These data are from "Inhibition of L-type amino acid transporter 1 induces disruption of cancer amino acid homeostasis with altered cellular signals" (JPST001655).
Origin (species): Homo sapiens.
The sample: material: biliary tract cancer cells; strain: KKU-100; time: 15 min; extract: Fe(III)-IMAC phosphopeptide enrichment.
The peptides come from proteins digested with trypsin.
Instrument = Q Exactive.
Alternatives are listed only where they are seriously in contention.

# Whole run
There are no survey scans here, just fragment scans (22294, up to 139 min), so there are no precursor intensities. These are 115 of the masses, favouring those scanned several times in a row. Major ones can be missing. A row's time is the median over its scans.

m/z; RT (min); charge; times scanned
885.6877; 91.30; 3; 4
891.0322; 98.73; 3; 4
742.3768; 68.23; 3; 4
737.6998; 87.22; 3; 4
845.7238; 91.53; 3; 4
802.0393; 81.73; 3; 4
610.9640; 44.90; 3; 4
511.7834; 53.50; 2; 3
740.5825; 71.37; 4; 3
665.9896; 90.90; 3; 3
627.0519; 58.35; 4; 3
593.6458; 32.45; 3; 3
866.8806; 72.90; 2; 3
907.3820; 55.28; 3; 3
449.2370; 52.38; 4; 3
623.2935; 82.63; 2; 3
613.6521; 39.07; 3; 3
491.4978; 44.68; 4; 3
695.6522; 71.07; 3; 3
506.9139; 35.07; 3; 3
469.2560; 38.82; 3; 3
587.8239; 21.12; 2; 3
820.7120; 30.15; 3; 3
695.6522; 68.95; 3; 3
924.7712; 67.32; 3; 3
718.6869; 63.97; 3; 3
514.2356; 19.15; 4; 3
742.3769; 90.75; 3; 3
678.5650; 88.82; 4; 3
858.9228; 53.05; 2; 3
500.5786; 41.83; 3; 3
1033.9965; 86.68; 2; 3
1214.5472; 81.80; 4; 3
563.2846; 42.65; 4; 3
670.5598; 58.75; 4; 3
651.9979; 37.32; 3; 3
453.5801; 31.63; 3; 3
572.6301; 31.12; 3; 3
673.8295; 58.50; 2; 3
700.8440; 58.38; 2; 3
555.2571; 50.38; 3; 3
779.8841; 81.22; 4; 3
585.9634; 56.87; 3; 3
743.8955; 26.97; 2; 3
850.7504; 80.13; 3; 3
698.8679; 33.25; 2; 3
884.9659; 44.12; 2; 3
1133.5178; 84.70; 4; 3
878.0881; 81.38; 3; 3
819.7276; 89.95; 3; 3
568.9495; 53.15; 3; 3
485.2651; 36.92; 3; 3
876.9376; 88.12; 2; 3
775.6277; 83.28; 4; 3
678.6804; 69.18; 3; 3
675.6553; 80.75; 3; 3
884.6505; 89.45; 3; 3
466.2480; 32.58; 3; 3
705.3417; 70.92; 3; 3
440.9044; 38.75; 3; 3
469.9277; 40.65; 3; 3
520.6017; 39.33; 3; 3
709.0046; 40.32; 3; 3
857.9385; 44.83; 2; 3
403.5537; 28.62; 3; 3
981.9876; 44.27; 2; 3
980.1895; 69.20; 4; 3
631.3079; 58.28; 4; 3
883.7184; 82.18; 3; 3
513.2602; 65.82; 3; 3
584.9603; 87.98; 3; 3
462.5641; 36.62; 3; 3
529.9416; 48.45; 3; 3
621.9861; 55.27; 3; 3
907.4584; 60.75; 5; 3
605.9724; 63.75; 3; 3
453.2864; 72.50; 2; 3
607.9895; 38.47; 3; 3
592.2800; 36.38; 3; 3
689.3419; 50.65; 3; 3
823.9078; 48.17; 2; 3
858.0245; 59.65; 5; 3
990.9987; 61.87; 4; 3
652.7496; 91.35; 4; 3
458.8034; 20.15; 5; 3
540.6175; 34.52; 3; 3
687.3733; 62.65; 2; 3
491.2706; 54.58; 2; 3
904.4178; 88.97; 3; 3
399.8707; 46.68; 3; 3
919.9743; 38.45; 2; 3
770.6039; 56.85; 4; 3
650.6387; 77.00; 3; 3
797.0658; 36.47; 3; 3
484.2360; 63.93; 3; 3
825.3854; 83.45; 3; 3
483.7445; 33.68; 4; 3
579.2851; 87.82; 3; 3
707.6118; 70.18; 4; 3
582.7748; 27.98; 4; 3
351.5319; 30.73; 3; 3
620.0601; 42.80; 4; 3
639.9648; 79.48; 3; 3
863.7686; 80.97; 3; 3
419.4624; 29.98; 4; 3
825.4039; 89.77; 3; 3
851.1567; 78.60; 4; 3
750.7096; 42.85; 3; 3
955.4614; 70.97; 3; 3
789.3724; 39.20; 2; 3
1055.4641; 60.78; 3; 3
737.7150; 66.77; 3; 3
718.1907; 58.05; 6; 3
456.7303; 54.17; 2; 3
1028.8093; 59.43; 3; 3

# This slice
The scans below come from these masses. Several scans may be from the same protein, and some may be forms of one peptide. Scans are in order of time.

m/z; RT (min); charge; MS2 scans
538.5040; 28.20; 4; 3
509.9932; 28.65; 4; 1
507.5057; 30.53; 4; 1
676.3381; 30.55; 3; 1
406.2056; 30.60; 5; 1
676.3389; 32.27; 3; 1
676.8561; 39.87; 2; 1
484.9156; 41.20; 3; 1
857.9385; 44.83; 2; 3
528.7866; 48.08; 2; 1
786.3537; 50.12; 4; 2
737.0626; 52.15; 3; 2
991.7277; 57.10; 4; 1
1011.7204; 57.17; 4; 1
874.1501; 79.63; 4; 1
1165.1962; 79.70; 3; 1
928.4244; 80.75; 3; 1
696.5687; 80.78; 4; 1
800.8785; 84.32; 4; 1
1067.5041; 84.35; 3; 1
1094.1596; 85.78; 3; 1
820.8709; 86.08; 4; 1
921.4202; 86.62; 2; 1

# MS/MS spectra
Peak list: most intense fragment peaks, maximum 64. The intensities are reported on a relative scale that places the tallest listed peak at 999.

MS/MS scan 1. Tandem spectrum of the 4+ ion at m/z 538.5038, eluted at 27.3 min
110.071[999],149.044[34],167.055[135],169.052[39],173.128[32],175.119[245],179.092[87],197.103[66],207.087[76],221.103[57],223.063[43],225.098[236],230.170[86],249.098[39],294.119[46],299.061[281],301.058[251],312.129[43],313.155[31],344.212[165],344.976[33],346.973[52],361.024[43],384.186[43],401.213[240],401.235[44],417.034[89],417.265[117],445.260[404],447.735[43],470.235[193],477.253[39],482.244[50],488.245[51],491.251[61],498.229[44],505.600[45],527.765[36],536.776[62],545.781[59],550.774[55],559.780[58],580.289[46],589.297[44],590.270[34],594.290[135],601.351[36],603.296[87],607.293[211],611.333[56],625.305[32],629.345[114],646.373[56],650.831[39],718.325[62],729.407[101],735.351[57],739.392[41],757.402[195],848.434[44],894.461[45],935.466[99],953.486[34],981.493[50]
Fragment ions: 175.119: y1 +R, 401.213: y3 +PE, 344.212: b1 +[TMT6plex]-N, 445.260: b2 +T, 629.345: b4 +PS, 757.402: b5 +Q, 894.461: b6 +H, 447.735: b6(2+), 981.493: b7 +S, 491.251: b7(2+), 559.780: b8(2+) +H, 603.296: b9(2+) +S, 384.186: y3-NH3, 470.235: y4-H3PO4, 607.293: y5-H3PO4, 735.351: y6-H3PO4, 848.434: y7-H3PO4, 935.466: y8-H3PO4, 611.333: b4-H2O, 739.392: b5-H2O, 482.244: b7-H2O(2+), 550.774: b8-H2O(2+), 594.290: b9-H2O(2+), 650.831: b10-H2O(2+), 417.265: a2, 601.351: a4, 729.407: a5, 197.103: HS-CO internal, 207.087: HS-H2O internal, 225.098: HS internal, 294.119: SHS-H2O internal, 312.129: SHS internal, 110.071: imm(H), 230.170: intact tag
Putative peptide: [TMT6plex]-NTPSQHSHSIQHS[Phospho]PER
Certainty: 75%
Alternatives: [TMT6plex]-NTPSQHSHS[Phospho]IQHSPER, probability 20%
Source protein: Bcl-2-associated transcription factor 1 (BCLAF1, Q9NYF8)

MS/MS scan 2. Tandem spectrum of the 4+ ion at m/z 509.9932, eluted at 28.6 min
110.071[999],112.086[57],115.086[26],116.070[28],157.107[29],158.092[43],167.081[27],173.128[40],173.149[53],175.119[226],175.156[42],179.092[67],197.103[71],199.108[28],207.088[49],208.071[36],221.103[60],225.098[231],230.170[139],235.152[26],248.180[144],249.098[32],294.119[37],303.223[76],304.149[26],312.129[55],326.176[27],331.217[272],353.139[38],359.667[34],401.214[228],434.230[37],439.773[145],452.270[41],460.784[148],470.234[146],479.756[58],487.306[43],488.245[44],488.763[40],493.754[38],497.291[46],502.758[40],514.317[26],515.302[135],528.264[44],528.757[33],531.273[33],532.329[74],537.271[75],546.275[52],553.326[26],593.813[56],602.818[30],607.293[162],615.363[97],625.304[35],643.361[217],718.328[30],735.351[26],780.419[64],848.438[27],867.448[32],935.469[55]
Fragment ions: 175.119: y1 +R, 401.214: y3 +PE, 353.139: y5(2+) +HS[Phospho], 331.217: b1 +[TMT6plex]-T, 515.302: b3 +PS, 643.361: b4 +Q, 780.419: b5 +H, 867.448: b6 +S, 434.230: b6(2+), 502.758: b7(2+) +H, 546.275: b8(2+) +S, 602.818: b9(2+) +I, 157.107: y1-H2O, 158.092: y1-NH3, 470.234: y4-H3PO4, 607.293: y5-H3PO4, 304.149: y5-H3PO4(2+), 735.351: y6-H3PO4, 848.438: y7-H3PO4, 935.469: y8-H3PO4, 497.291: b3-H2O, 493.754: b7-H2O(2+), 537.271: b8-H2O(2+), 593.813: b9-H2O(2+), 303.223: a1, 487.306: a3, 615.363: a4, 197.103: HS-CO internal, 207.088: HS-H2O internal, 225.098: HS internal, 294.119: SHS-H2O internal, 312.129: SHS internal, 110.071: imm(H), 112.086: imm(R-NH3), 230.170: intact tag
Putative peptide: [TMT6plex]-TPSQHSHSIQHS[Phospho]PER
Certainty: 99%
Source protein: Bcl-2-associated transcription factor 1 (BCLAF1, Q9NYF8)

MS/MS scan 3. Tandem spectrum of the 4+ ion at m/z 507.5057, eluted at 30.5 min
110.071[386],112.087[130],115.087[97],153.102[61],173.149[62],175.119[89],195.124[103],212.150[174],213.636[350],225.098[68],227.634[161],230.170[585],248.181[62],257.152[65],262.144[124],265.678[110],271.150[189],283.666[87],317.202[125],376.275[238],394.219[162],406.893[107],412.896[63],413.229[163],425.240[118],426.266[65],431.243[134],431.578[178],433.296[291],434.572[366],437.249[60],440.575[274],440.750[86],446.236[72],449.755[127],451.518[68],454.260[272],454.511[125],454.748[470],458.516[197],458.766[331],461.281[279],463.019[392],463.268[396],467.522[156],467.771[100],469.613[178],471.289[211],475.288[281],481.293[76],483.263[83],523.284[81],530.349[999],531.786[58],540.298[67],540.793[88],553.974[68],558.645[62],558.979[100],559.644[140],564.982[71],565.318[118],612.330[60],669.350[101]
Fragment ions: 376.275: y1 +K[TMT6plex], 433.296: y2 +G, 530.349: y3 +P, 265.678: y3(2+), 317.202: b1 +[TMT6plex]-S, 454.260: b2 +H, 227.634: b2(2+), 271.150: b3(2+) +S, 612.330: b4 +A, 669.350: b5 +G, 413.229: b6(2+) +R, 523.284: b3-H2O, 262.144: b3-H2O(2+), 454.748: b7-H3PO4(2+), 531.786: b9-H3PO4(2+), 426.266: a2, 110.071: imm(H), 112.087: imm(R-NH3), 230.170: intact tag
Putative peptide: [TMT6plex]-SHSAGRT[Phospho]PGRT[Phospho]PGK[TMT6plex]
Certainty: 99%
Source protein: Cell division cycle protein 20 homolog (CDC20, Q12834)

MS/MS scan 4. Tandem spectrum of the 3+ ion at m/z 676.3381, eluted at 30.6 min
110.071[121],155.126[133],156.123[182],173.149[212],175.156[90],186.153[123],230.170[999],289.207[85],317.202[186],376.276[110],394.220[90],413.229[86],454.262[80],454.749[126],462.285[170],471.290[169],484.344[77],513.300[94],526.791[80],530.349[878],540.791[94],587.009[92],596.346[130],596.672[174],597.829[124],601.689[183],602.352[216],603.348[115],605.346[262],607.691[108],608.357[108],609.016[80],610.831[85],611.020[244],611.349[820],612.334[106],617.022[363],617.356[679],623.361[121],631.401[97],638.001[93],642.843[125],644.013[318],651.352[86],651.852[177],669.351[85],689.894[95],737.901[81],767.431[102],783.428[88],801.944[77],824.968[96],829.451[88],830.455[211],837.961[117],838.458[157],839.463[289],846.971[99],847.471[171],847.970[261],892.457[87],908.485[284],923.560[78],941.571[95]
The same neutral mass as scan 3, in a different charge state and at about the same time. The peaks in common include scan 3's b1, b2, b4, b5, b6(2+), y1 and y3.
Fragment ions: 376.276: y1 +K[TMT6plex], 530.349: y3 +PG, 317.202: b1 +[TMT6plex]-S, 454.262: b2 +H, 612.334: b4 +SA, 669.351: b5 +G, 413.229: b6(2+) +R, 923.560: y7-H3PO4, 462.285: y7-H3PO4(2+), 908.485: b7-H3PO4, 454.749: b7-H3PO4(2+), 289.207: a1, 513.300: a3, 110.071: imm(H), 230.170: intact tag
Putative peptide: [TMT6plex]-SHSAGRT[Phospho]PGRT[Phospho]PGK[TMT6plex]
Certainty: 99%
Source protein: Cell division cycle protein 20 homolog (CDC20, Q12834)

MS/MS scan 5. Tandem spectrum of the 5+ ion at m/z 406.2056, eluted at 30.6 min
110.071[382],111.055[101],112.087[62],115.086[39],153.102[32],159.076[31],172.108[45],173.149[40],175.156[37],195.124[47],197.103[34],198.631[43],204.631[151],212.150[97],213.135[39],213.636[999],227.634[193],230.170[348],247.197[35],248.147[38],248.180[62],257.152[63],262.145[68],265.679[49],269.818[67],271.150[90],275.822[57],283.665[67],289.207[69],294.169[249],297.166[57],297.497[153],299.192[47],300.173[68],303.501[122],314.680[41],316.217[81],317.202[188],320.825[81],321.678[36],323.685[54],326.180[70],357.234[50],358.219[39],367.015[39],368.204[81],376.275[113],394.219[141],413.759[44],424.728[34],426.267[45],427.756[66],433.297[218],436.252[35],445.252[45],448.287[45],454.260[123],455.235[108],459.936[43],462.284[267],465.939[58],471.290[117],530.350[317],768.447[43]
Fragment ions: 376.275: y1 +K[TMT6plex], 433.297: y2 +G, 530.350: y3 +P, 265.679: y3(2+), 317.202: b1 +[TMT6plex]-S, 454.260: b2 +H, 227.634: b2(2+), 271.150: b3(2+) +S, 275.822: b6(3+) +AGR, 413.759: y6-H3PO4(2+), 462.284: y7-H3PO4(2+), 436.252: b2-H2O, 262.145: b3-H2O(2+), 289.207: a1, 426.267: a2, 110.071: imm(H), 112.087: imm(R-NH3), 230.170: intact tag
Putative peptide: [TMT6plex]-SHSAGRT[Phospho]PGRT[Phospho]PGK[TMT6plex]
Certainty: 35%
Alternatives: [TMT6plex]-SHS[Phospho]AGRTPGRT[Phospho]PGK[TMT6plex], probability 30%; [TMT6plex]-SHS[Phospho]AGRT[Phospho]PGRTPGK[TMT6plex], probability 30%
Source protein: Cell division cycle protein 20 homolog (CDC20, Q12834)

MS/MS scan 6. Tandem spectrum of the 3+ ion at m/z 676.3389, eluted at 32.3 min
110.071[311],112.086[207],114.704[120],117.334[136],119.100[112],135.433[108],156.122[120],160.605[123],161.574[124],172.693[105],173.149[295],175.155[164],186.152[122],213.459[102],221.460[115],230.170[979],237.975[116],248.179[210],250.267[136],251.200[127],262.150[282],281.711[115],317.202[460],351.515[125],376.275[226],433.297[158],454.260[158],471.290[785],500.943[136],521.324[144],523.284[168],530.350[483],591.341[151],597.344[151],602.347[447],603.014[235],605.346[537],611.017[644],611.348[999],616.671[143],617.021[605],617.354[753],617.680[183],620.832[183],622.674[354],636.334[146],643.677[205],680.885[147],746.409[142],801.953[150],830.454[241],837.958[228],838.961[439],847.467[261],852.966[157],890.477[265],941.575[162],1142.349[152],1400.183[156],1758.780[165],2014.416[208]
The same neutral mass as scan 3, at another charge, but 2 min later. A modification may sit on another residue here, which would move the fragments between the two sites. The peaks in common include scan 3's b1, b2, y1, y2 and y3.
Fragment ions: 376.275: y1 +K[TMT6plex], 433.297: y2 +G, 530.350: y3 +P, 941.575: y7, 471.290: y7(2+), 317.202: b1 +[TMT6plex]-S, 454.260: b2 +H, 523.284: b3-H3PO4, 643.677: precursor-H3PO4(3+), 110.071: imm(H), 112.086: imm(R-NH3), 230.170: intact tag
Putative peptide: [TMT6plex]-SHS[Phospho]AGRT[Phospho]PGRTPGK[TMT6plex]
Certainty: 98%
Source protein: Cell division cycle protein 20 homolog (CDC20, Q12834)

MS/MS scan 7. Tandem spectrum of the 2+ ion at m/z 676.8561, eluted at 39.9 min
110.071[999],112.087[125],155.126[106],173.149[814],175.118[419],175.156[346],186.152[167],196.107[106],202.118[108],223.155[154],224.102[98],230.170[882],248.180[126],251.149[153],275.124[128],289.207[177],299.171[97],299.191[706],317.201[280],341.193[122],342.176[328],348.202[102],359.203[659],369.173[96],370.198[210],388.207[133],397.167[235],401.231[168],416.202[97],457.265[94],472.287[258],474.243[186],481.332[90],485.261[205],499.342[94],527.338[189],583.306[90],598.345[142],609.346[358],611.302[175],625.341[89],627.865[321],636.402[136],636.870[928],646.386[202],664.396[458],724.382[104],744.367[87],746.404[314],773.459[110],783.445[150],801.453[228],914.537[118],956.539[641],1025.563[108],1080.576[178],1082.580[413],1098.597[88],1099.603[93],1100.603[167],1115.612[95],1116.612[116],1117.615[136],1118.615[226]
Fragment ions: 175.118: y1 +R, 359.203: y3 +PS, 472.287: y4 +I, 609.346: y5 +H, 746.404: y6 +H, 956.539: y8 +PI, 397.167: b1 +[TMT6plex]-S[Phospho], 744.367: b4 +PIH, 341.193: y3-H2O, 342.176: y3-NH3, 646.386: b4-H3PO4, 783.445: b5-H3PO4, 369.173: a1, 627.865: precursor-H3PO4(2+), 348.202: PIH internal, 388.207: IHH internal, 485.261: PIHH internal, 598.345: PIHHI internal, 110.071: imm(H), 112.087: imm(R-NH3), 230.170: intact tag
Putative peptide: [TMT6plex]-S[Phospho]PIHHIPSR
Certainty: 99%
Source protein: Bcl-2-associated transcription factor 1 (BCLAF1, Q9NYF8)

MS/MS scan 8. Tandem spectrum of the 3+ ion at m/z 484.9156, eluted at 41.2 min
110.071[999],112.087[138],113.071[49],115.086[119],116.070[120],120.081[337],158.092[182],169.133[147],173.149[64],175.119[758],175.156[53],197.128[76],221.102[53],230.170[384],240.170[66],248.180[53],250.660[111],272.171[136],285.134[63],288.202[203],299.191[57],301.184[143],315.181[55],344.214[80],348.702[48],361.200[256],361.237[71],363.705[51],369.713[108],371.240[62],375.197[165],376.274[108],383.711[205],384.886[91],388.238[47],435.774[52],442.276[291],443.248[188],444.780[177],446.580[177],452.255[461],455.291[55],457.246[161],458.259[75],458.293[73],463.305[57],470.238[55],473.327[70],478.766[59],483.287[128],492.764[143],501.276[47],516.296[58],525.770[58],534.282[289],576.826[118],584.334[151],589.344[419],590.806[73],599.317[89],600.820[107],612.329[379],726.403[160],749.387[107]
Fragment ions: 175.119: y1 +R, 288.202: y2 +I, 344.214: b1 +[TMT6plex]-N, 250.660: b2(2+) +R, 315.181: b3(2+) +E, 383.711: b4(2+) +H, 457.246: b5(2+) +F, 492.764: b6(2+) +A, 158.092: y1-NH3, 371.240: y3-H3PO4, 442.276: y4-H3PO4, 589.344: y5-H3PO4, 726.403: y6-H3PO4, 363.705: y6-H3PO4(2+), 483.287: b2-NH3, 612.329: b3-NH3, 749.387: b4-NH3, 375.197: b4-NH3(2+), 534.282: b7-H3PO4(2+), 452.255: precursor-H3PO4(3+), 285.134: HF internal, 110.071: imm(H), 112.087: imm(R-NH3), 120.081: imm(F), 230.170: intact tag
Putative peptide: [TMT6plex]-NREHFAT[Phospho]IR
Certainty: 99%
Source protein: Serine/threonine-protein kinase TAO1 (TAOK1, Q7L7X3)

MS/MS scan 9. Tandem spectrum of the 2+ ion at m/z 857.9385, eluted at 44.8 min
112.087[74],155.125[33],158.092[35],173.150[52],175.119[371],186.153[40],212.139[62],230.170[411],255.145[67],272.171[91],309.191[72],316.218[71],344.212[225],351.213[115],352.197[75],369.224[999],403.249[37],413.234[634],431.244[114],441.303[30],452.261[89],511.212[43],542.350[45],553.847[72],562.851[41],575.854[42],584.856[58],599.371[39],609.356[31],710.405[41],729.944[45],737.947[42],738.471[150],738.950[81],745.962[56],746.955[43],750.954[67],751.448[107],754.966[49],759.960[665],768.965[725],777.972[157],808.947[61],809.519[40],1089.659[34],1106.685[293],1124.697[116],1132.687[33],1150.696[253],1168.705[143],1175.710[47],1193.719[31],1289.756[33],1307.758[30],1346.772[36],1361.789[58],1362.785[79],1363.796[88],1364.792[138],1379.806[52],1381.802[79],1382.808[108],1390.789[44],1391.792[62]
Fragment ions: 175.119: y1 +R, 272.171: y2 +P, 369.224: y3 +P, 344.212: b1 +[TMT6plex]-N, 511.212: b2 +S[Phospho], 158.092: y1-NH3, 255.145: y2-NH3, 351.213: y3-H2O, 352.197: y3-NH3, 452.261: y4-H3PO4, 809.519: y5-H3PO4, 1106.685: y8-H3PO4, 553.847: y8-H3PO4(2+), 413.234: b2-H3PO4, 609.356: b4-H3PO4, 710.405: b5-H3PO4, 316.218: a1, 808.947: precursor-H3PO4(2+), 112.087: imm(R-NH3), 230.170: intact tag
Putative peptide: [TMT6plex]-NS[Phospho]PVTK[TMT6plex]T[Phospho]PPR
Certainty: 99%
Source protein: Eukaryotic translation initiation factor 4E-binding protein 1 (EIF4EBP1, Q13541)

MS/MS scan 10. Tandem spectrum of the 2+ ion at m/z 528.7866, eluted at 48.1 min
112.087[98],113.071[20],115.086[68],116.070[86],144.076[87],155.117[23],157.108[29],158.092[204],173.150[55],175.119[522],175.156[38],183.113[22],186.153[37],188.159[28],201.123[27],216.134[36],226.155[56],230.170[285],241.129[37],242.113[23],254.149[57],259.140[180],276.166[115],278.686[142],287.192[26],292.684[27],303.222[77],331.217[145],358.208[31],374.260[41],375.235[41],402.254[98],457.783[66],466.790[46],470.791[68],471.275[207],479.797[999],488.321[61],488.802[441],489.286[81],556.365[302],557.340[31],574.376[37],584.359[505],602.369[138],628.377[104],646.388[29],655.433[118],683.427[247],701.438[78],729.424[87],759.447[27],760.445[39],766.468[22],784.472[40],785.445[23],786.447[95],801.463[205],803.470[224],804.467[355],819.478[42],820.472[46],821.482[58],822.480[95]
Fragment ions: 175.119: y1 +R, 276.166: y2 +T, 375.235: y3 +V, 488.321: y4 +L, 331.217: b1 +[TMT6plex]-T, 402.254: b2 +A, 157.108: y1-H2O, 158.092: y1-NH3, 259.140: y2-NH3, 358.208: y3-NH3, 557.340: y5-H3PO4, 628.377: y6-H3PO4, 471.275: b3-H3PO4, 584.359: b4-H3PO4, 683.427: b5-H3PO4, 784.472: b6-H3PO4, 303.222: a1, 374.260: a2, 479.797: precursor-H3PO4(2+), 183.113: VT-H2O internal, 201.123: VT internal, 112.087: imm(R-NH3), 230.170: intact tag
Putative peptide: [TMT6plex]-TAS[Phospho]LVTR
Certainty: 99%
Source protein: Serine/threonine-protein kinase TAO1 (TAOK1, Q7L7X3)

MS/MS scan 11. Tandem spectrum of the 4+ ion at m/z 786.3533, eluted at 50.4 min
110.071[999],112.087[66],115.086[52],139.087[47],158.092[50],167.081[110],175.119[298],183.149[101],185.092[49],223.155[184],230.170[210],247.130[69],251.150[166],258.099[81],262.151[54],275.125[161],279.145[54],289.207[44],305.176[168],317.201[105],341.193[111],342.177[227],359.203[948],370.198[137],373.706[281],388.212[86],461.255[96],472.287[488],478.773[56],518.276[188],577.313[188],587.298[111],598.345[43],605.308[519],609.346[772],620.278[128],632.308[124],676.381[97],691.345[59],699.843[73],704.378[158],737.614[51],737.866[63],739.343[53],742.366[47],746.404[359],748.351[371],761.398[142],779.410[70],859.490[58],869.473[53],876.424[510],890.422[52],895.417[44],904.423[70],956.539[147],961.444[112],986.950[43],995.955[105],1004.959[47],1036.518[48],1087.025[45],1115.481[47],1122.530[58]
Fragment ions: 175.119: y1 +R, 262.151: y2 +S, 359.203: y3 +P, 472.287: y4 +I, 609.346: y5 +H, 305.176: y5(2+), 746.404: y6 +H, 373.706: y6(2+), 859.490: y7 +I, 956.539: y8 +P, 478.773: y8(2+), 317.201: b1 +[TMT6plex]-S, 461.255: b3 +GS, 518.276: b4 +G, 605.308: b5 +S, 704.378: b6 +V, 761.398: b7 +G, 876.424: b8 +N[Deamidated], 158.092: y1-NH3, 341.193: y3-H2O, 342.177: y3-NH3, 587.298: b5-H2O, 289.207: a1, 577.313: a5, 676.381: a6, 167.081: SP-H2O internal, 185.092: SP internal, 223.155: IH-CO internal, 247.130: HH-CO internal, 251.150: IH internal, 275.125: HH internal, 388.212: IHH internal, 598.345: PIHHI internal, 110.071: imm(H), 112.087: imm(R-NH3), 230.170: intact tag
Putative peptide: [TMT6plex]-SGSGSVGN[Deamidated]GS[Phospho]S[Phospho]RYSPSQNSPIHHIPSR
Certainty: 45%
Alternatives: [TMT6plex]-SGSGSVGNGSSRYS[Phospho]PSQNS[Phospho]PIHHIPSR via the M+1 peak, probability 5%; [TMT6plex]-SGSGSVGNGSS[Phospho]RYSPSQNS[Phospho]PIHHIPSR via the M+1 peak, probability 5%; [TMT6plex]-SGSGSVGNGS[Phospho]SRYSPSQNS[Phospho]PIHHIPSR via the M+1 peak, probability 5%
Source protein: Bcl-2-associated transcription factor 1 (BCLAF1, Q9NYF8), if the peptide is right

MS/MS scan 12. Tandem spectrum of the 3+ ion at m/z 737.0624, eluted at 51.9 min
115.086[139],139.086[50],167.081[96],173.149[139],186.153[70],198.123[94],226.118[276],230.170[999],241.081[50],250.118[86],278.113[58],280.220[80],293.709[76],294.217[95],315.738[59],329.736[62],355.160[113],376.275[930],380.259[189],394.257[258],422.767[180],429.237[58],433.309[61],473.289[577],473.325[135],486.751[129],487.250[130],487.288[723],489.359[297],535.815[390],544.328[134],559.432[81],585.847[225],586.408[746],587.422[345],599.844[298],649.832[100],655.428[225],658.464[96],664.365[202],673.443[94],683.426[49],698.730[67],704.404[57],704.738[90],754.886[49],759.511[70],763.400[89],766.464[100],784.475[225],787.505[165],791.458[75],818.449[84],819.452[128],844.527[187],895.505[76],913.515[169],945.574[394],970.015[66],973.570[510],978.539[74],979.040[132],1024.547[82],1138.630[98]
Fragment ions: 376.275: y1 +K[TMT6plex], 489.359: y2 +L, 586.408: y3 +P, 293.709: y3(2+), 587.422: b1 +[TMT6plex]-K[TMT6plex], 294.217: b1(2+), 658.464: b2 +A, 329.736: b2(2+), 787.505: b3 +E, 394.257: b3(2+), 844.527: b4 +G, 422.767: b4(2+), 973.570: b5 +E, 487.288: b5(2+), 535.815: b6(2+) +P, 599.844: b7(2+) +Q, 664.365: b8(2+) +E, 655.428: y4-H3PO4, 784.475: y5-H3PO4, 913.515: y6-H3PO4, 1138.630: y8-H3PO4, 763.400: b10-H3PO4(2+), 559.432: a1, 759.511: a3, 945.574: a5, 704.404: precursor-H3PO4(3+), 198.123: PQ-CO internal, 226.118: PQ internal, 355.160: EPQ internal, 230.170: intact tag, 704.738: precursor-H3PO4(3+)+i
Putative peptide: [TMT6plex]-K[TMT6plex]AEGEPQEES[Phospho]PLK[TMT6plex]
Certainty: 99%
Source protein: Bcl-2-associated transcription factor 1 (BCLAF1, Q9NYF8)

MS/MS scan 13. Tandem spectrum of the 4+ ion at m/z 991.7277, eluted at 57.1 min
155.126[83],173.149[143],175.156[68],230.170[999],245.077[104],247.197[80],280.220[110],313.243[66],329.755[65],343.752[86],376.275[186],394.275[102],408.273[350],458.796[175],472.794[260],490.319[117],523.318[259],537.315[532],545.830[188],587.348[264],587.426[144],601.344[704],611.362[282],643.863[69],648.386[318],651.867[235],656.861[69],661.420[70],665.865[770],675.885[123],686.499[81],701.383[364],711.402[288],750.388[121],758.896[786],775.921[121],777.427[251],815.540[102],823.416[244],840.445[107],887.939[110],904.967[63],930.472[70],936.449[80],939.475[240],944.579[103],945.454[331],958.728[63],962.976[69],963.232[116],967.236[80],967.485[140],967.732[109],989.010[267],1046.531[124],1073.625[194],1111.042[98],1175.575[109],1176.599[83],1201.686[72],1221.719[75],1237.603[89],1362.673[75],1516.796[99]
Fragment ions: 376.275: y1 +K[TMT6plex], 490.319: y2 +N, 648.386: y4 +GT, 777.427: y5 +E, 1221.719: y7 +SK[TMT6plex], 611.362: y7(2+), 675.885: y8(2+) +E, 711.402: y9(2+) +A, 775.921: y10(2+) +E, 840.445: y11(2+) +E, 904.967: y12(2+) +E, 587.426: b1 +[TMT6plex]-K[TMT6plex], 686.499: b2 +V, 343.752: b2(2+), 815.540: b3 +E, 408.273: b3(2+), 944.579: b4 +E, 472.794: b4(2+), 1073.625: b5 +E, 537.315: b5(2+), 1201.686: b6 +Q, 601.344: b6(2+), 665.865: b7(2+) +E, 701.383: b8(2+) +A, 1516.796: b9 +D, 758.896: b9(2+), 823.416: b10(2+) +E, 887.939: b11(2+) +E, 945.454: b12(2+) +D, 939.475: y13-H3PO4(2+), 989.010: y14-H3PO4(2+), 1046.531: y15-H3PO4(2+), 1111.042: y16-H3PO4(2+), 1175.575: y17-H3PO4(2+), 656.861: b7-H2O(2+), 750.388: b9-NH3(2+), 936.449: b12-H2O(2+), 967.236: precursor-H3PO4(4+), 245.077: DE internal, 230.170: intact tag, 967.485: precursor-H3PO4(4+)+i, 967.732: precursor-H3PO4(4+)+2i
Putative peptide: [TMT6plex]-K[TMT6plex]VEEEQEADEEDVS[Phospho]EEEAESK[TMT6plex]EGTNK[TMT6plex]
Certainty: 99%
Source protein: Thioredoxin-related transmembrane protein 1 (TMX1, Q9H3N1)

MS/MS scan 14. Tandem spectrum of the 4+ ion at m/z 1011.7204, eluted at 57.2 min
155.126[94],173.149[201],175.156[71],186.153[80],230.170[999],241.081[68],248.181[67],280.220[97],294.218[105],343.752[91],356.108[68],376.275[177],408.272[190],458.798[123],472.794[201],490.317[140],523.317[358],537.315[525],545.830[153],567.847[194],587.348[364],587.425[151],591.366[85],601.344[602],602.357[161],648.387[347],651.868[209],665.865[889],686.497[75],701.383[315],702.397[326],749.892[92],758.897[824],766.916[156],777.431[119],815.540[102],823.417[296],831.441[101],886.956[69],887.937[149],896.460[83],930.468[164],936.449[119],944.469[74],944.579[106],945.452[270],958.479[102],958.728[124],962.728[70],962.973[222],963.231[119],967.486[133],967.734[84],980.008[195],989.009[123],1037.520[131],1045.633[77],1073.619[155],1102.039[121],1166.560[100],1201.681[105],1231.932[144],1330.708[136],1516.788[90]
Relative to scan 13, the neutral mass is about 79.97 Da heavier. Shared peaks include that scan's b9(2+), b10(2+), b11(2+), b12(2+), y1, y2, y4 and y5.
Fragment ions: 376.275: y1 +K[TMT6plex], 490.317: y2 +N, 591.366: y3 +T, 648.387: y4 +G, 777.431: y5 +E, 567.847: y6(2+) +K[TMT6plex], 587.425: b1 +[TMT6plex]-K[TMT6plex], 294.218: b1(2+), 686.497: b2 +V, 343.752: b2(2+), 815.540: b3 +E, 408.272: b3(2+), 944.579: b4 +E, 472.794: b4(2+), 1073.619: b5 +E, 537.315: b5(2+), 1201.681: b6 +Q, 601.344: b6(2+), 665.865: b7(2+) +E, 701.383: b8(2+) +A, 1516.788: b9 +D, 758.897: b9(2+), 823.417: b10(2+) +E, 887.937: b11(2+) +E, 945.452: b12(2+) +D, 602.357: y7-H3PO4(2+), 702.397: y9-H3PO4(2+), 766.916: y10-H3PO4(2+), 831.441: y11-H3PO4(2+), 749.892: b9-H2O(2+), 936.449: b12-H2O(2+), 1045.633: a5, 230.170: intact tag
Putative peptide: [TMT6plex]-K[TMT6plex]VEEEQEADEEDVS[Phospho]EEEAES[Phospho]K[TMT6plex]EGTNK[TMT6plex]
Certainty: 99%
Source protein: Thioredoxin-related transmembrane protein 1 (TMX1, Q9H3N1)

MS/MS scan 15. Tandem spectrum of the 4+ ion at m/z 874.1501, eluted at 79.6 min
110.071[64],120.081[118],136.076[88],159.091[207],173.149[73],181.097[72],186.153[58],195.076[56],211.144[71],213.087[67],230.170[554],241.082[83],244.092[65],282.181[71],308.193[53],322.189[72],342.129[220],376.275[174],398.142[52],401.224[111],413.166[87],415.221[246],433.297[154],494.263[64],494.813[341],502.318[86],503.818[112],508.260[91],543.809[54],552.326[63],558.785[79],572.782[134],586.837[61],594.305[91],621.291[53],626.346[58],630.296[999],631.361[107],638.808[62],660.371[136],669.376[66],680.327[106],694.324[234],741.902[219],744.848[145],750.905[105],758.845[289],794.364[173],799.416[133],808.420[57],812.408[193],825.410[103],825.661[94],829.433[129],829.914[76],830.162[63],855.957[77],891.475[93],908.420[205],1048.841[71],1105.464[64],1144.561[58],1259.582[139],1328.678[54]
Fragment ions: 376.275: y1 +K[TMT6plex], 433.297: y2 +G, 322.189: b4(2+), 829.433: b6 +GE, 415.221: b6(2+), 508.260: b7(2+) +W, 1144.561: b8 +E, 572.782: b8(2+), 1259.582: b9 +D, 630.296: b9(2+), 694.324: b10(2+) +Q, 758.845: b11(2+) +E, 794.364: b12(2+) +A, 908.420: b14(2+) +LD, 502.318: y3-H3PO4, 631.361: y4-H3PO4, 494.813: y5-H3PO4(2+), 552.326: y6-H3PO4(2+), 669.376: y8-H3PO4(2+), 626.346: b4-NH3, 812.408: b6-NH3, 621.291: b9-H2O(2+), 244.092: DQ internal, 120.081: imm(F), 136.076: imm(Y), 159.091: imm(W), 230.170: intact tag
Putative peptide: [TMT6plex]-GRAEGEWEDQEALDY[Phospho]FSDK[TMT6plex]ES[Phospho]GK[TMT6plex]
Certainty: 80%
Alternatives: [TMT6plex]-GRAEGEWEDQEALDYFS[Phospho]DK[TMT6plex]ES[Phospho]GK[TMT6plex], probability 15%
Source protein: Bcl-2-associated transcription factor 1 (BCLAF1, Q9NYF8)

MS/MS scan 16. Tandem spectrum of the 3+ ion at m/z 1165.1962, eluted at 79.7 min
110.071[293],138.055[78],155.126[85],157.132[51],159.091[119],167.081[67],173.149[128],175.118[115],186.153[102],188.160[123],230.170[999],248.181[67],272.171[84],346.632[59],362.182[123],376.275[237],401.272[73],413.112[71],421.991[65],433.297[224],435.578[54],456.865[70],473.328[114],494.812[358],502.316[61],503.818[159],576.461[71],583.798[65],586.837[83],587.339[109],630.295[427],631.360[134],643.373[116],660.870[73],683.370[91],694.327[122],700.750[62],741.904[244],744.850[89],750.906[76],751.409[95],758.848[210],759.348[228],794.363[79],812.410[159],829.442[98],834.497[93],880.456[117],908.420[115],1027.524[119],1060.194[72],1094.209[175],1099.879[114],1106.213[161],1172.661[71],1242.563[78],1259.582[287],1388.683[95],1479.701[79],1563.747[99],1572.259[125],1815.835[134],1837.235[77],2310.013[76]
Fragment ions: 376.275: y1 +K[TMT6plex], 433.297: y2 +G, 643.373: b4, 829.442: b6 +GE, 1259.582: b9 +WED, 630.295: b9(2+), 694.327: b10(2+) +Q, 758.848: b11(2+) +E, 794.363: b12(2+) +A, 1815.835: b14 +LD, 908.420: b14(2+), 502.316: y3-H3PO4, 631.360: y4-H3PO4, 494.812: y5-H3PO4(2+), 683.370: b5-NH3, 812.410: b6-NH3, 1242.563: b9-NH3, 2310.013: b18-H3PO4, 159.091: imm(W), 230.170: intact tag, 759.348: b11(2+)+i
Putative peptide: [TMT6plex]-GRAEGEWEDQEALDYFS[Phospho]DK[TMT6plex]ES[Phospho]GK[TMT6plex]
Certainty: 75%
Alternatives: [TMT6plex]-GRAEGEWEDQEALDY[Phospho]FSDK[TMT6plex]ES[Phospho]GK[TMT6plex], probability 20%
Source protein: Bcl-2-associated transcription factor 1 (BCLAF1, Q9NYF8)

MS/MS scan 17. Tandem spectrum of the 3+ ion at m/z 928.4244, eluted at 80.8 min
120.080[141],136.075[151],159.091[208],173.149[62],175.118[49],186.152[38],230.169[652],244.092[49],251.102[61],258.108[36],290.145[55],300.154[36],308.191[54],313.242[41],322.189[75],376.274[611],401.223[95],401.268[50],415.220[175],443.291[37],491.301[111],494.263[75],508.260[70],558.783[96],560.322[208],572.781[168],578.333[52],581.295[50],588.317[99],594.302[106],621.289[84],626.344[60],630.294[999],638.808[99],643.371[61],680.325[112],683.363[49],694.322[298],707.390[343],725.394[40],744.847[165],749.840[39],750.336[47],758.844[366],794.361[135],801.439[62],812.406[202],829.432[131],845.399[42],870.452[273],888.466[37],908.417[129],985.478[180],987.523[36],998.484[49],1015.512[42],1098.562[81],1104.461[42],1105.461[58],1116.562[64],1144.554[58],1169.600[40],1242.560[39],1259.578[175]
Fragment ions: 376.274: y1 +K[TMT6plex], 491.301: y2 +D, 443.291: b2 +[TMT6plex]-GR, 643.371: b4 +AE, 322.189: b4(2+), 829.432: b6 +GE, 415.220: b6(2+), 1015.512: b7 +W, 508.260: b7(2+), 1144.554: b8 +E, 572.781: b8(2+), 1259.578: b9 +D, 630.294: b9(2+), 694.322: b10(2+) +Q, 758.844: b11(2+) +E, 794.361: b12(2+) +A, 908.417: b14(2+) +LD, 560.322: y3-H3PO4, 707.390: y4-H3PO4, 870.452: y5-H3PO4, 985.478: y6-H3PO4, 1098.562: y7-H3PO4, 1169.600: y8-H3PO4, 626.344: b4-NH3, 683.363: b5-NH3, 812.406: b6-NH3, 998.484: b7-NH3, 1242.560: b9-NH3, 621.289: b9-H2O(2+), 749.840: b11-H2O(2+), 750.336: b11-NH3(2+), 801.439: a6, 987.523: a7, 1116.562: a8, 244.092: DQ internal, 258.108: QE internal, 300.154: ALD internal, 120.080: imm(F), 136.075: imm(Y), 159.091: imm(W), 230.169: intact tag
Putative peptide: [TMT6plex]-GRAEGEWEDQEALDYFS[Phospho]DK[TMT6plex]
Certainty: 99%
Source protein: Bcl-2-associated transcription factor 1 (BCLAF1, Q9NYF8)

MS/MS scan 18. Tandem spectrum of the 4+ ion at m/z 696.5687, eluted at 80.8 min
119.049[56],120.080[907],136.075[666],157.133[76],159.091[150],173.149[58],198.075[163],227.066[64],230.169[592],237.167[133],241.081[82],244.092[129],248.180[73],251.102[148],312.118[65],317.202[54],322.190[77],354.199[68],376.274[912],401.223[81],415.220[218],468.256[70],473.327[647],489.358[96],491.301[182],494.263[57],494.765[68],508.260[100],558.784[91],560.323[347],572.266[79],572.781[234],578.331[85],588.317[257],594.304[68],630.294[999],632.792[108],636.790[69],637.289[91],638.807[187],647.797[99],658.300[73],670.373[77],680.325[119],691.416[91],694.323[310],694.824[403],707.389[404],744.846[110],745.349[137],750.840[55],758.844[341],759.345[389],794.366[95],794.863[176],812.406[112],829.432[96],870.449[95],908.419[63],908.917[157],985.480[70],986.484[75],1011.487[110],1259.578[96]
Same neutral mass as scan 17, at another charge and at about the same time. Recurring here: that scan's b9, b9(2+), b10(2+), b11(2+), b12(2+), b14(2+), y1 and y2.
Fragment ions: 376.274: y1 +K[TMT6plex], 491.301: y2 +D, 658.300: y3 +S[Phospho], 322.190: b4(2+), 829.432: b6 +GE, 415.220: b6(2+), 508.260: b7(2+) +W, 572.781: b8(2+) +E, 1259.578: b9 +D, 630.294: b9(2+), 694.323: b10(2+) +Q, 758.844: b11(2+) +E, 794.366: b12(2+) +A, 908.419: b14(2+) +LD, 560.323: y3-H3PO4, 707.389: y4-H3PO4, 354.199: y4-H3PO4(2+), 870.449: y5-H3PO4, 985.480: y6-H3PO4, 812.406: b6-NH3, 244.092: DQ internal, 120.080: imm(F), 136.075: imm(Y), 159.091: imm(W), 230.169: intact tag, 694.824: b10(2+)+i, 759.345: b11(2+)+i, 794.863: b12(2+)+i, 986.484: y6-H3PO4+i
Putative peptide: [TMT6plex]-GRAEGEWEDQEALDYFS[Phospho]DK[TMT6plex]
Certainty: 99%
Source protein: Bcl-2-associated transcription factor 1 (BCLAF1, Q9NYF8)

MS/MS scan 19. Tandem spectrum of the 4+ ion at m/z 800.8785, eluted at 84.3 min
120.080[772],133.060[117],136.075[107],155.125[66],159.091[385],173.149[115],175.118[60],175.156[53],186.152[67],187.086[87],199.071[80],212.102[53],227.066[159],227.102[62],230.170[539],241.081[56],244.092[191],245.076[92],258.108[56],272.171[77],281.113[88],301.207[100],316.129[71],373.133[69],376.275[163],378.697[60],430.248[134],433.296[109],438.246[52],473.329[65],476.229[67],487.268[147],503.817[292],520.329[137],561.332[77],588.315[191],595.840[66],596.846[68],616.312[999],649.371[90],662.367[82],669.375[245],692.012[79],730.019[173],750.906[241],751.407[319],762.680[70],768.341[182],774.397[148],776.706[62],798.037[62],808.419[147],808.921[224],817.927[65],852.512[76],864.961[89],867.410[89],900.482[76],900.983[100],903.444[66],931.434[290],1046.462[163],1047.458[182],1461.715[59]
Fragment ions: 376.275: y1 +K[TMT6plex], 433.296: y2 +G, 520.329: y3 +S, 649.371: y4 +E, 503.817: y5(2+) +K[TMT6plex], 561.332: y6(2+) +D, 301.207: b1 +[TMT6plex]-A, 430.248: b2 +E, 487.268: b3 +G, 616.312: b4 +E, 931.434: b6 +WE, 1046.462: b7 +D, 595.840: y7-H3PO4(2+), 669.375: y8-H3PO4(2+), 750.906: y9-H3PO4(2+), 808.419: y10-H3PO4(2+), 864.961: y11-H3PO4(2+), 900.482: y12-H3PO4(2+), 588.315: a4, 903.444: a6, 227.066: ED-H2O internal, 244.092: DQ internal, 245.076: ED internal, 258.108: QE internal, 316.129: EW internal, 373.133: EDQ internal, 120.080: imm(F), 136.075: imm(Y), 159.091: imm(W), 230.170: intact tag, 751.407: y9-H3PO4(2+)+i, 808.921: y10-H3PO4(2+)+i, 900.983: y12-H3PO4(2+)+i, 1047.458: b7+i
Putative peptide: [TMT6plex]-AEGEWEDQEALDYFS[Phospho]DK[TMT6plex]ESGK[TMT6plex]
Certainty: 99%
Source protein: Bcl-2-associated transcription factor 1 (BCLAF1, Q9NYF8)

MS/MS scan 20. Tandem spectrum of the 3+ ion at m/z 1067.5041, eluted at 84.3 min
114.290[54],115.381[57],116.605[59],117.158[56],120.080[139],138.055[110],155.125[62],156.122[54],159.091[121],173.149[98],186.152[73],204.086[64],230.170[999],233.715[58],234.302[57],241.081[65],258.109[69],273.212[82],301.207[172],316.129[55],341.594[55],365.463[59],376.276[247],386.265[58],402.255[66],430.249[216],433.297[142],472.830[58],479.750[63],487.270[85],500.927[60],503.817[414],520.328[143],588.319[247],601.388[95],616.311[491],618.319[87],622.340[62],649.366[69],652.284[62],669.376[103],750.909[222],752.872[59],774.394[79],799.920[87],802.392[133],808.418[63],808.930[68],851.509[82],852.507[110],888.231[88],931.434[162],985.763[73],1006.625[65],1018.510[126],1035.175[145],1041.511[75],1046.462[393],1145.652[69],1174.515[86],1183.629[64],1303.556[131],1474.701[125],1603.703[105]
Same neutral mass as scan 19, in a different charge state and at about the same time. Recurring here: that scan's b4, b6, b7, y1, y2, y3, y4 and y5(2+).
Fragment ions: 376.276: y1 +K[TMT6plex], 433.297: y2 +G, 520.328: y3 +S, 649.366: y4 +E, 1006.625: y5 +K[TMT6plex], 503.817: y5(2+), 301.207: b1 +[TMT6plex]-A, 430.249: b2 +E, 487.270: b3 +G, 616.311: b4 +E, 802.392: b5 +W, 931.434: b6 +E, 1046.462: b7 +D, 1174.515: b8 +Q, 1303.556: b9 +E, 669.376: y8-H3PO4(2+), 750.909: y9-H3PO4(2+), 808.418: y10-H3PO4(2+), 273.212: a1, 402.255: a2, 588.319: a4, 774.394: a5, 258.109: QE internal, 316.129: EW internal, 120.080: imm(F), 159.091: imm(W), 230.170: intact tag
Putative peptide: [TMT6plex]-AEGEWEDQEALDYFS[Phospho]DK[TMT6plex]ESGK[TMT6plex]
Certainty: 99%
Source protein: Bcl-2-associated transcription factor 1 (BCLAF1, Q9NYF8)

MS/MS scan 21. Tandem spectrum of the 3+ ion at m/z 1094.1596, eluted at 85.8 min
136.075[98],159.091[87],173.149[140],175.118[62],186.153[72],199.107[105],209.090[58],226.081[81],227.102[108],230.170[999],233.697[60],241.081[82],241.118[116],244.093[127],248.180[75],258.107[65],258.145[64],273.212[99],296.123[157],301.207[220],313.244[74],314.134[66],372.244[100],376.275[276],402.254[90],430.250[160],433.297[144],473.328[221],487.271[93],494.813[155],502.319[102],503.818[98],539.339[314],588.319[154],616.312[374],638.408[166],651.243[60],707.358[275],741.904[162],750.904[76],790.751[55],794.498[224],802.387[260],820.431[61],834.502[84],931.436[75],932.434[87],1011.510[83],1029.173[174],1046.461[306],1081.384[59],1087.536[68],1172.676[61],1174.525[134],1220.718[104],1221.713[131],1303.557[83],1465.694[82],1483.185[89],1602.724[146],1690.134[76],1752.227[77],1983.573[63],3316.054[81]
Compared with scan 20, the neutral mass is about 79.97 Da heavier. Shared peaks include scan 20's b4, b5, b6, b7, b8, b9, y1 and y2.
Fragment ions: 376.275: y1 +K[TMT6plex], 433.297: y2 +G, 301.207: b1 +[TMT6plex]-A, 430.250: b2 +E, 487.271: b3 +G, 616.312: b4 +E, 802.387: b5 +W, 931.436: b6 +E, 1046.461: b7 +D, 1174.525: b8 +Q, 1303.557: b9 +E, 1602.724: b12 +ALD, 502.319: y3-H3PO4, 494.813: y5-H3PO4(2+), 273.212: a1, 402.254: a2, 588.319: a4, 136.075: imm(Y), 159.091: imm(W), 230.170: intact tag, 932.434: b6+i
Putative peptide: [TMT6plex]-AEGEWEDQEALDYFS[Phospho]DK[TMT6plex]ES[Phospho]GK[TMT6plex]
Certainty: 60%
Alternatives: [TMT6plex]-AEGEWEDQEALDY[Phospho]FSDK[TMT6plex]ES[Phospho]GK[TMT6plex], probability 35%
Source protein: Bcl-2-associated transcription factor 1 (BCLAF1, Q9NYF8)

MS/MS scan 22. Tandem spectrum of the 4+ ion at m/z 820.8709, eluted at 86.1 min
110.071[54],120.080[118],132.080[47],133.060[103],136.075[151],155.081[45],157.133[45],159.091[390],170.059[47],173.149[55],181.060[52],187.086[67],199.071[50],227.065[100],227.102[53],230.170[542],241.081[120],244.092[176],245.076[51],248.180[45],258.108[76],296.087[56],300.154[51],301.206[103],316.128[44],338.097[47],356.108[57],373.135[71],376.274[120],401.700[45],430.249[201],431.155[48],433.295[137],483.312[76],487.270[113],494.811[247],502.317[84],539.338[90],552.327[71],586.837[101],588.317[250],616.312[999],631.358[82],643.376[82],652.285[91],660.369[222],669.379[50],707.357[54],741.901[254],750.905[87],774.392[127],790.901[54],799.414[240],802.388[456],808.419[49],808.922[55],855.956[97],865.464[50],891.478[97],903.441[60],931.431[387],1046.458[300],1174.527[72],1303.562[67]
Compared with scan 20, this peptide measures about 79.96 Da heavier. Recurring here: scan 20's b4, b5, b6, b7, b8, b9, y1 and y2.
Fragment ions: 376.274: y1 +K[TMT6plex], 433.295: y2 +G, 301.206: b1 +[TMT6plex]-A, 430.249: b2 +E, 487.270: b3 +G, 616.312: b4 +E, 802.388: b5 +W, 931.431: b6 +E, 1046.458: b7 +D, 1174.527: b8 +Q, 1303.562: b9 +E, 502.317: y3-H3PO4, 631.358: y4-H3PO4, 494.811: y5-H3PO4(2+), 552.327: y6-H3PO4(2+), 669.379: y8-H3PO4(2+), 588.317: a4, 774.392: a5, 903.441: a6, 227.065: ED-H2O internal, 244.092: DQ internal, 245.076: ED internal, 258.108: QE internal, 300.154: ALD internal, 316.128: EW internal, 373.135: EDQ internal, 431.155: WED internal, 120.080: imm(F), 136.075: imm(Y), 159.091: imm(W), 230.170: intact tag
Putative peptide: [TMT6plex]-AEGEWEDQEALDY[Phospho]FSDK[TMT6plex]ES[Phospho]GK[TMT6plex]
Certainty: 65%
Alternatives: [TMT6plex]-AEGEWEDQEALDYFS[Phospho]DK[TMT6plex]ES[Phospho]GK[TMT6plex], probability 35%
Source protein: Bcl-2-associated transcription factor 1 (BCLAF1, Q9NYF8)

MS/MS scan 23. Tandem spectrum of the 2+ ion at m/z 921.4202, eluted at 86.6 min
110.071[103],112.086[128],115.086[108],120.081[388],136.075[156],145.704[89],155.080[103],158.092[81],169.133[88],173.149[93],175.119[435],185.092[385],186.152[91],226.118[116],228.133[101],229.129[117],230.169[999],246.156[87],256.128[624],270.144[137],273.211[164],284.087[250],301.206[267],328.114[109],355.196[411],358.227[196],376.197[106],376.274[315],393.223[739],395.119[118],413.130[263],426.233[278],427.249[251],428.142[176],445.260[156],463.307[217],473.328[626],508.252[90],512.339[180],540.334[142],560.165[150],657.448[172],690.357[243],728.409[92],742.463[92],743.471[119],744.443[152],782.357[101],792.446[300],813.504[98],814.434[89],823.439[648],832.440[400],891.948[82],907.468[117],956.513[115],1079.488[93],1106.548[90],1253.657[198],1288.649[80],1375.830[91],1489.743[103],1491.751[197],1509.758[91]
Fragment ions: 175.119: y1 +R, 246.156: y2 +A, 393.223: y3 +F, 508.252: y4 +D, 301.206: b1 +[TMT6plex]-A, 358.227: b2 +G, 158.092: y1-NH3, 229.129: y2-NH3, 376.197: y3-NH3, 690.357: y6-H3PO4, 1106.548: y10-H3PO4, 427.249: b3-H3PO4, 540.334: b4-H3PO4, 728.409: b6-H3PO4, 956.513: b8-H3PO4, 273.211: a1, 112.086: imm(R-NH3), 120.081: imm(F), 230.169: intact tag
Putative peptide: [TMT6plex]-AGS[Phospho]ISTLDS[Phospho]LDFAR
Certainty: 70%
Alternatives: [TMT6plex]-AGSIS[Phospho]TLDS[Phospho]LDFAR, probability 15%; [TMT6plex]-AGSIST[Phospho]LDS[Phospho]LDFAR, probability 10%
Source protein: RAB11-binding protein RELCH (RELCH, Q9P260)

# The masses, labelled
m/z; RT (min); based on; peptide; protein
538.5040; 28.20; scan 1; [TMT6plex]-NTPSQHSHSIQHS[Phospho]PER (site uncertain); BCLAF1
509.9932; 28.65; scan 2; [TMT6plex]-TPSQHSHSIQHS[Phospho]PER; BCLAF1
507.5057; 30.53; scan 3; [TMT6plex]-SHSAGRT[Phospho]PGRT[Phospho]PGK[TMT6plex]; CDC20
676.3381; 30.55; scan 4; [TMT6plex]-SHSAGRT[Phospho]PGRT[Phospho]PGK[TMT6plex]; CDC20
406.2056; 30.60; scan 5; [TMT6plex]-SHSAGRT[Phospho]PGRT[Phospho]PGK[TMT6plex] (site uncertain); CDC20
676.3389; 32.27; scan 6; [TMT6plex]-SHS[Phospho]AGRT[Phospho]PGRTPGK[TMT6plex]; CDC20
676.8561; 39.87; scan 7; [TMT6plex]-S[Phospho]PIHHIPSR; BCLAF1
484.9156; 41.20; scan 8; [TMT6plex]-NREHFAT[Phospho]IR; TAOK1
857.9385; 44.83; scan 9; [TMT6plex]-NS[Phospho]PVTK[TMT6plex]T[Phospho]PPR; EIF4EBP1
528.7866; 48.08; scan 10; [TMT6plex]-TAS[Phospho]LVTR; TAOK1
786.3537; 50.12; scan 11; [TMT6plex]-SGSGSVGN[Deamidated]GS[Phospho]S[Phospho]RYSPSQNSPIHHIPSR (only a guess); BCLAF1, if the peptide is right
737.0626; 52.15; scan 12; [TMT6plex]-K[TMT6plex]AEGEPQEES[Phospho]PLK[TMT6plex]; BCLAF1
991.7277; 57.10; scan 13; [TMT6plex]-K[TMT6plex]VEEEQEADEEDVS[Phospho]EEEAESK[TMT6plex]EGTNK[TMT6plex]; TMX1
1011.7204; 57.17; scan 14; [TMT6plex]-K[TMT6plex]VEEEQEADEEDVS[Phospho]EEEAES[Phospho]K[TMT6plex]EGTNK[TMT6plex]; TMX1
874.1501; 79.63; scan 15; [TMT6plex]-GRAEGEWEDQEALDY[Phospho]FSDK[TMT6plex]ES[Phospho]GK[TMT6plex] (site uncertain); BCLAF1
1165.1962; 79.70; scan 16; [TMT6plex]-GRAEGEWEDQEALDYFS[Phospho]DK[TMT6plex]ES[Phospho]GK[TMT6plex] (site uncertain); BCLAF1
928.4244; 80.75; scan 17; [TMT6plex]-GRAEGEWEDQEALDYFS[Phospho]DK[TMT6plex]; BCLAF1
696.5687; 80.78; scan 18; [TMT6plex]-GRAEGEWEDQEALDYFS[Phospho]DK[TMT6plex]; BCLAF1
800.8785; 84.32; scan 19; [TMT6plex]-AEGEWEDQEALDYFS[Phospho]DK[TMT6plex]ESGK[TMT6plex]; BCLAF1
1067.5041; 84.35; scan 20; [TMT6plex]-AEGEWEDQEALDYFS[Phospho]DK[TMT6plex]ESGK[TMT6plex]; BCLAF1
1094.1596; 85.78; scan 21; [TMT6plex]-AEGEWEDQEALDYFS[Phospho]DK[TMT6plex]ES[Phospho]GK[TMT6plex] (site uncertain); BCLAF1
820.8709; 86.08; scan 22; [TMT6plex]-AEGEWEDQEALDY[Phospho]FSDK[TMT6plex]ES[Phospho]GK[TMT6plex] (site uncertain); BCLAF1
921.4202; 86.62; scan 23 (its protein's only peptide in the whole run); [TMT6plex]-AGS[Phospho]ISTLDS[Phospho]LDFAR (site uncertain); RELCH (rests on one peptide)

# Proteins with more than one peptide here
- Scans 1, 2, 7, 12, 15, 16, 17, 18, 19, 20, 21 and 22: 7 peptides of Bcl-2-associated transcription factor 1 (BCLAF1, Q9NYF8). These scans cover residues 168-180, 256-271, 290-298 and 369-391 of its 920 residues. Scan 11 may belong here too.
- Scans 8 and 10: 2 peptides of Serine/threonine-protein kinase TAO1 (TAOK1, Q7L7X3). These scans cover residues 434-449 of its 1001 residues.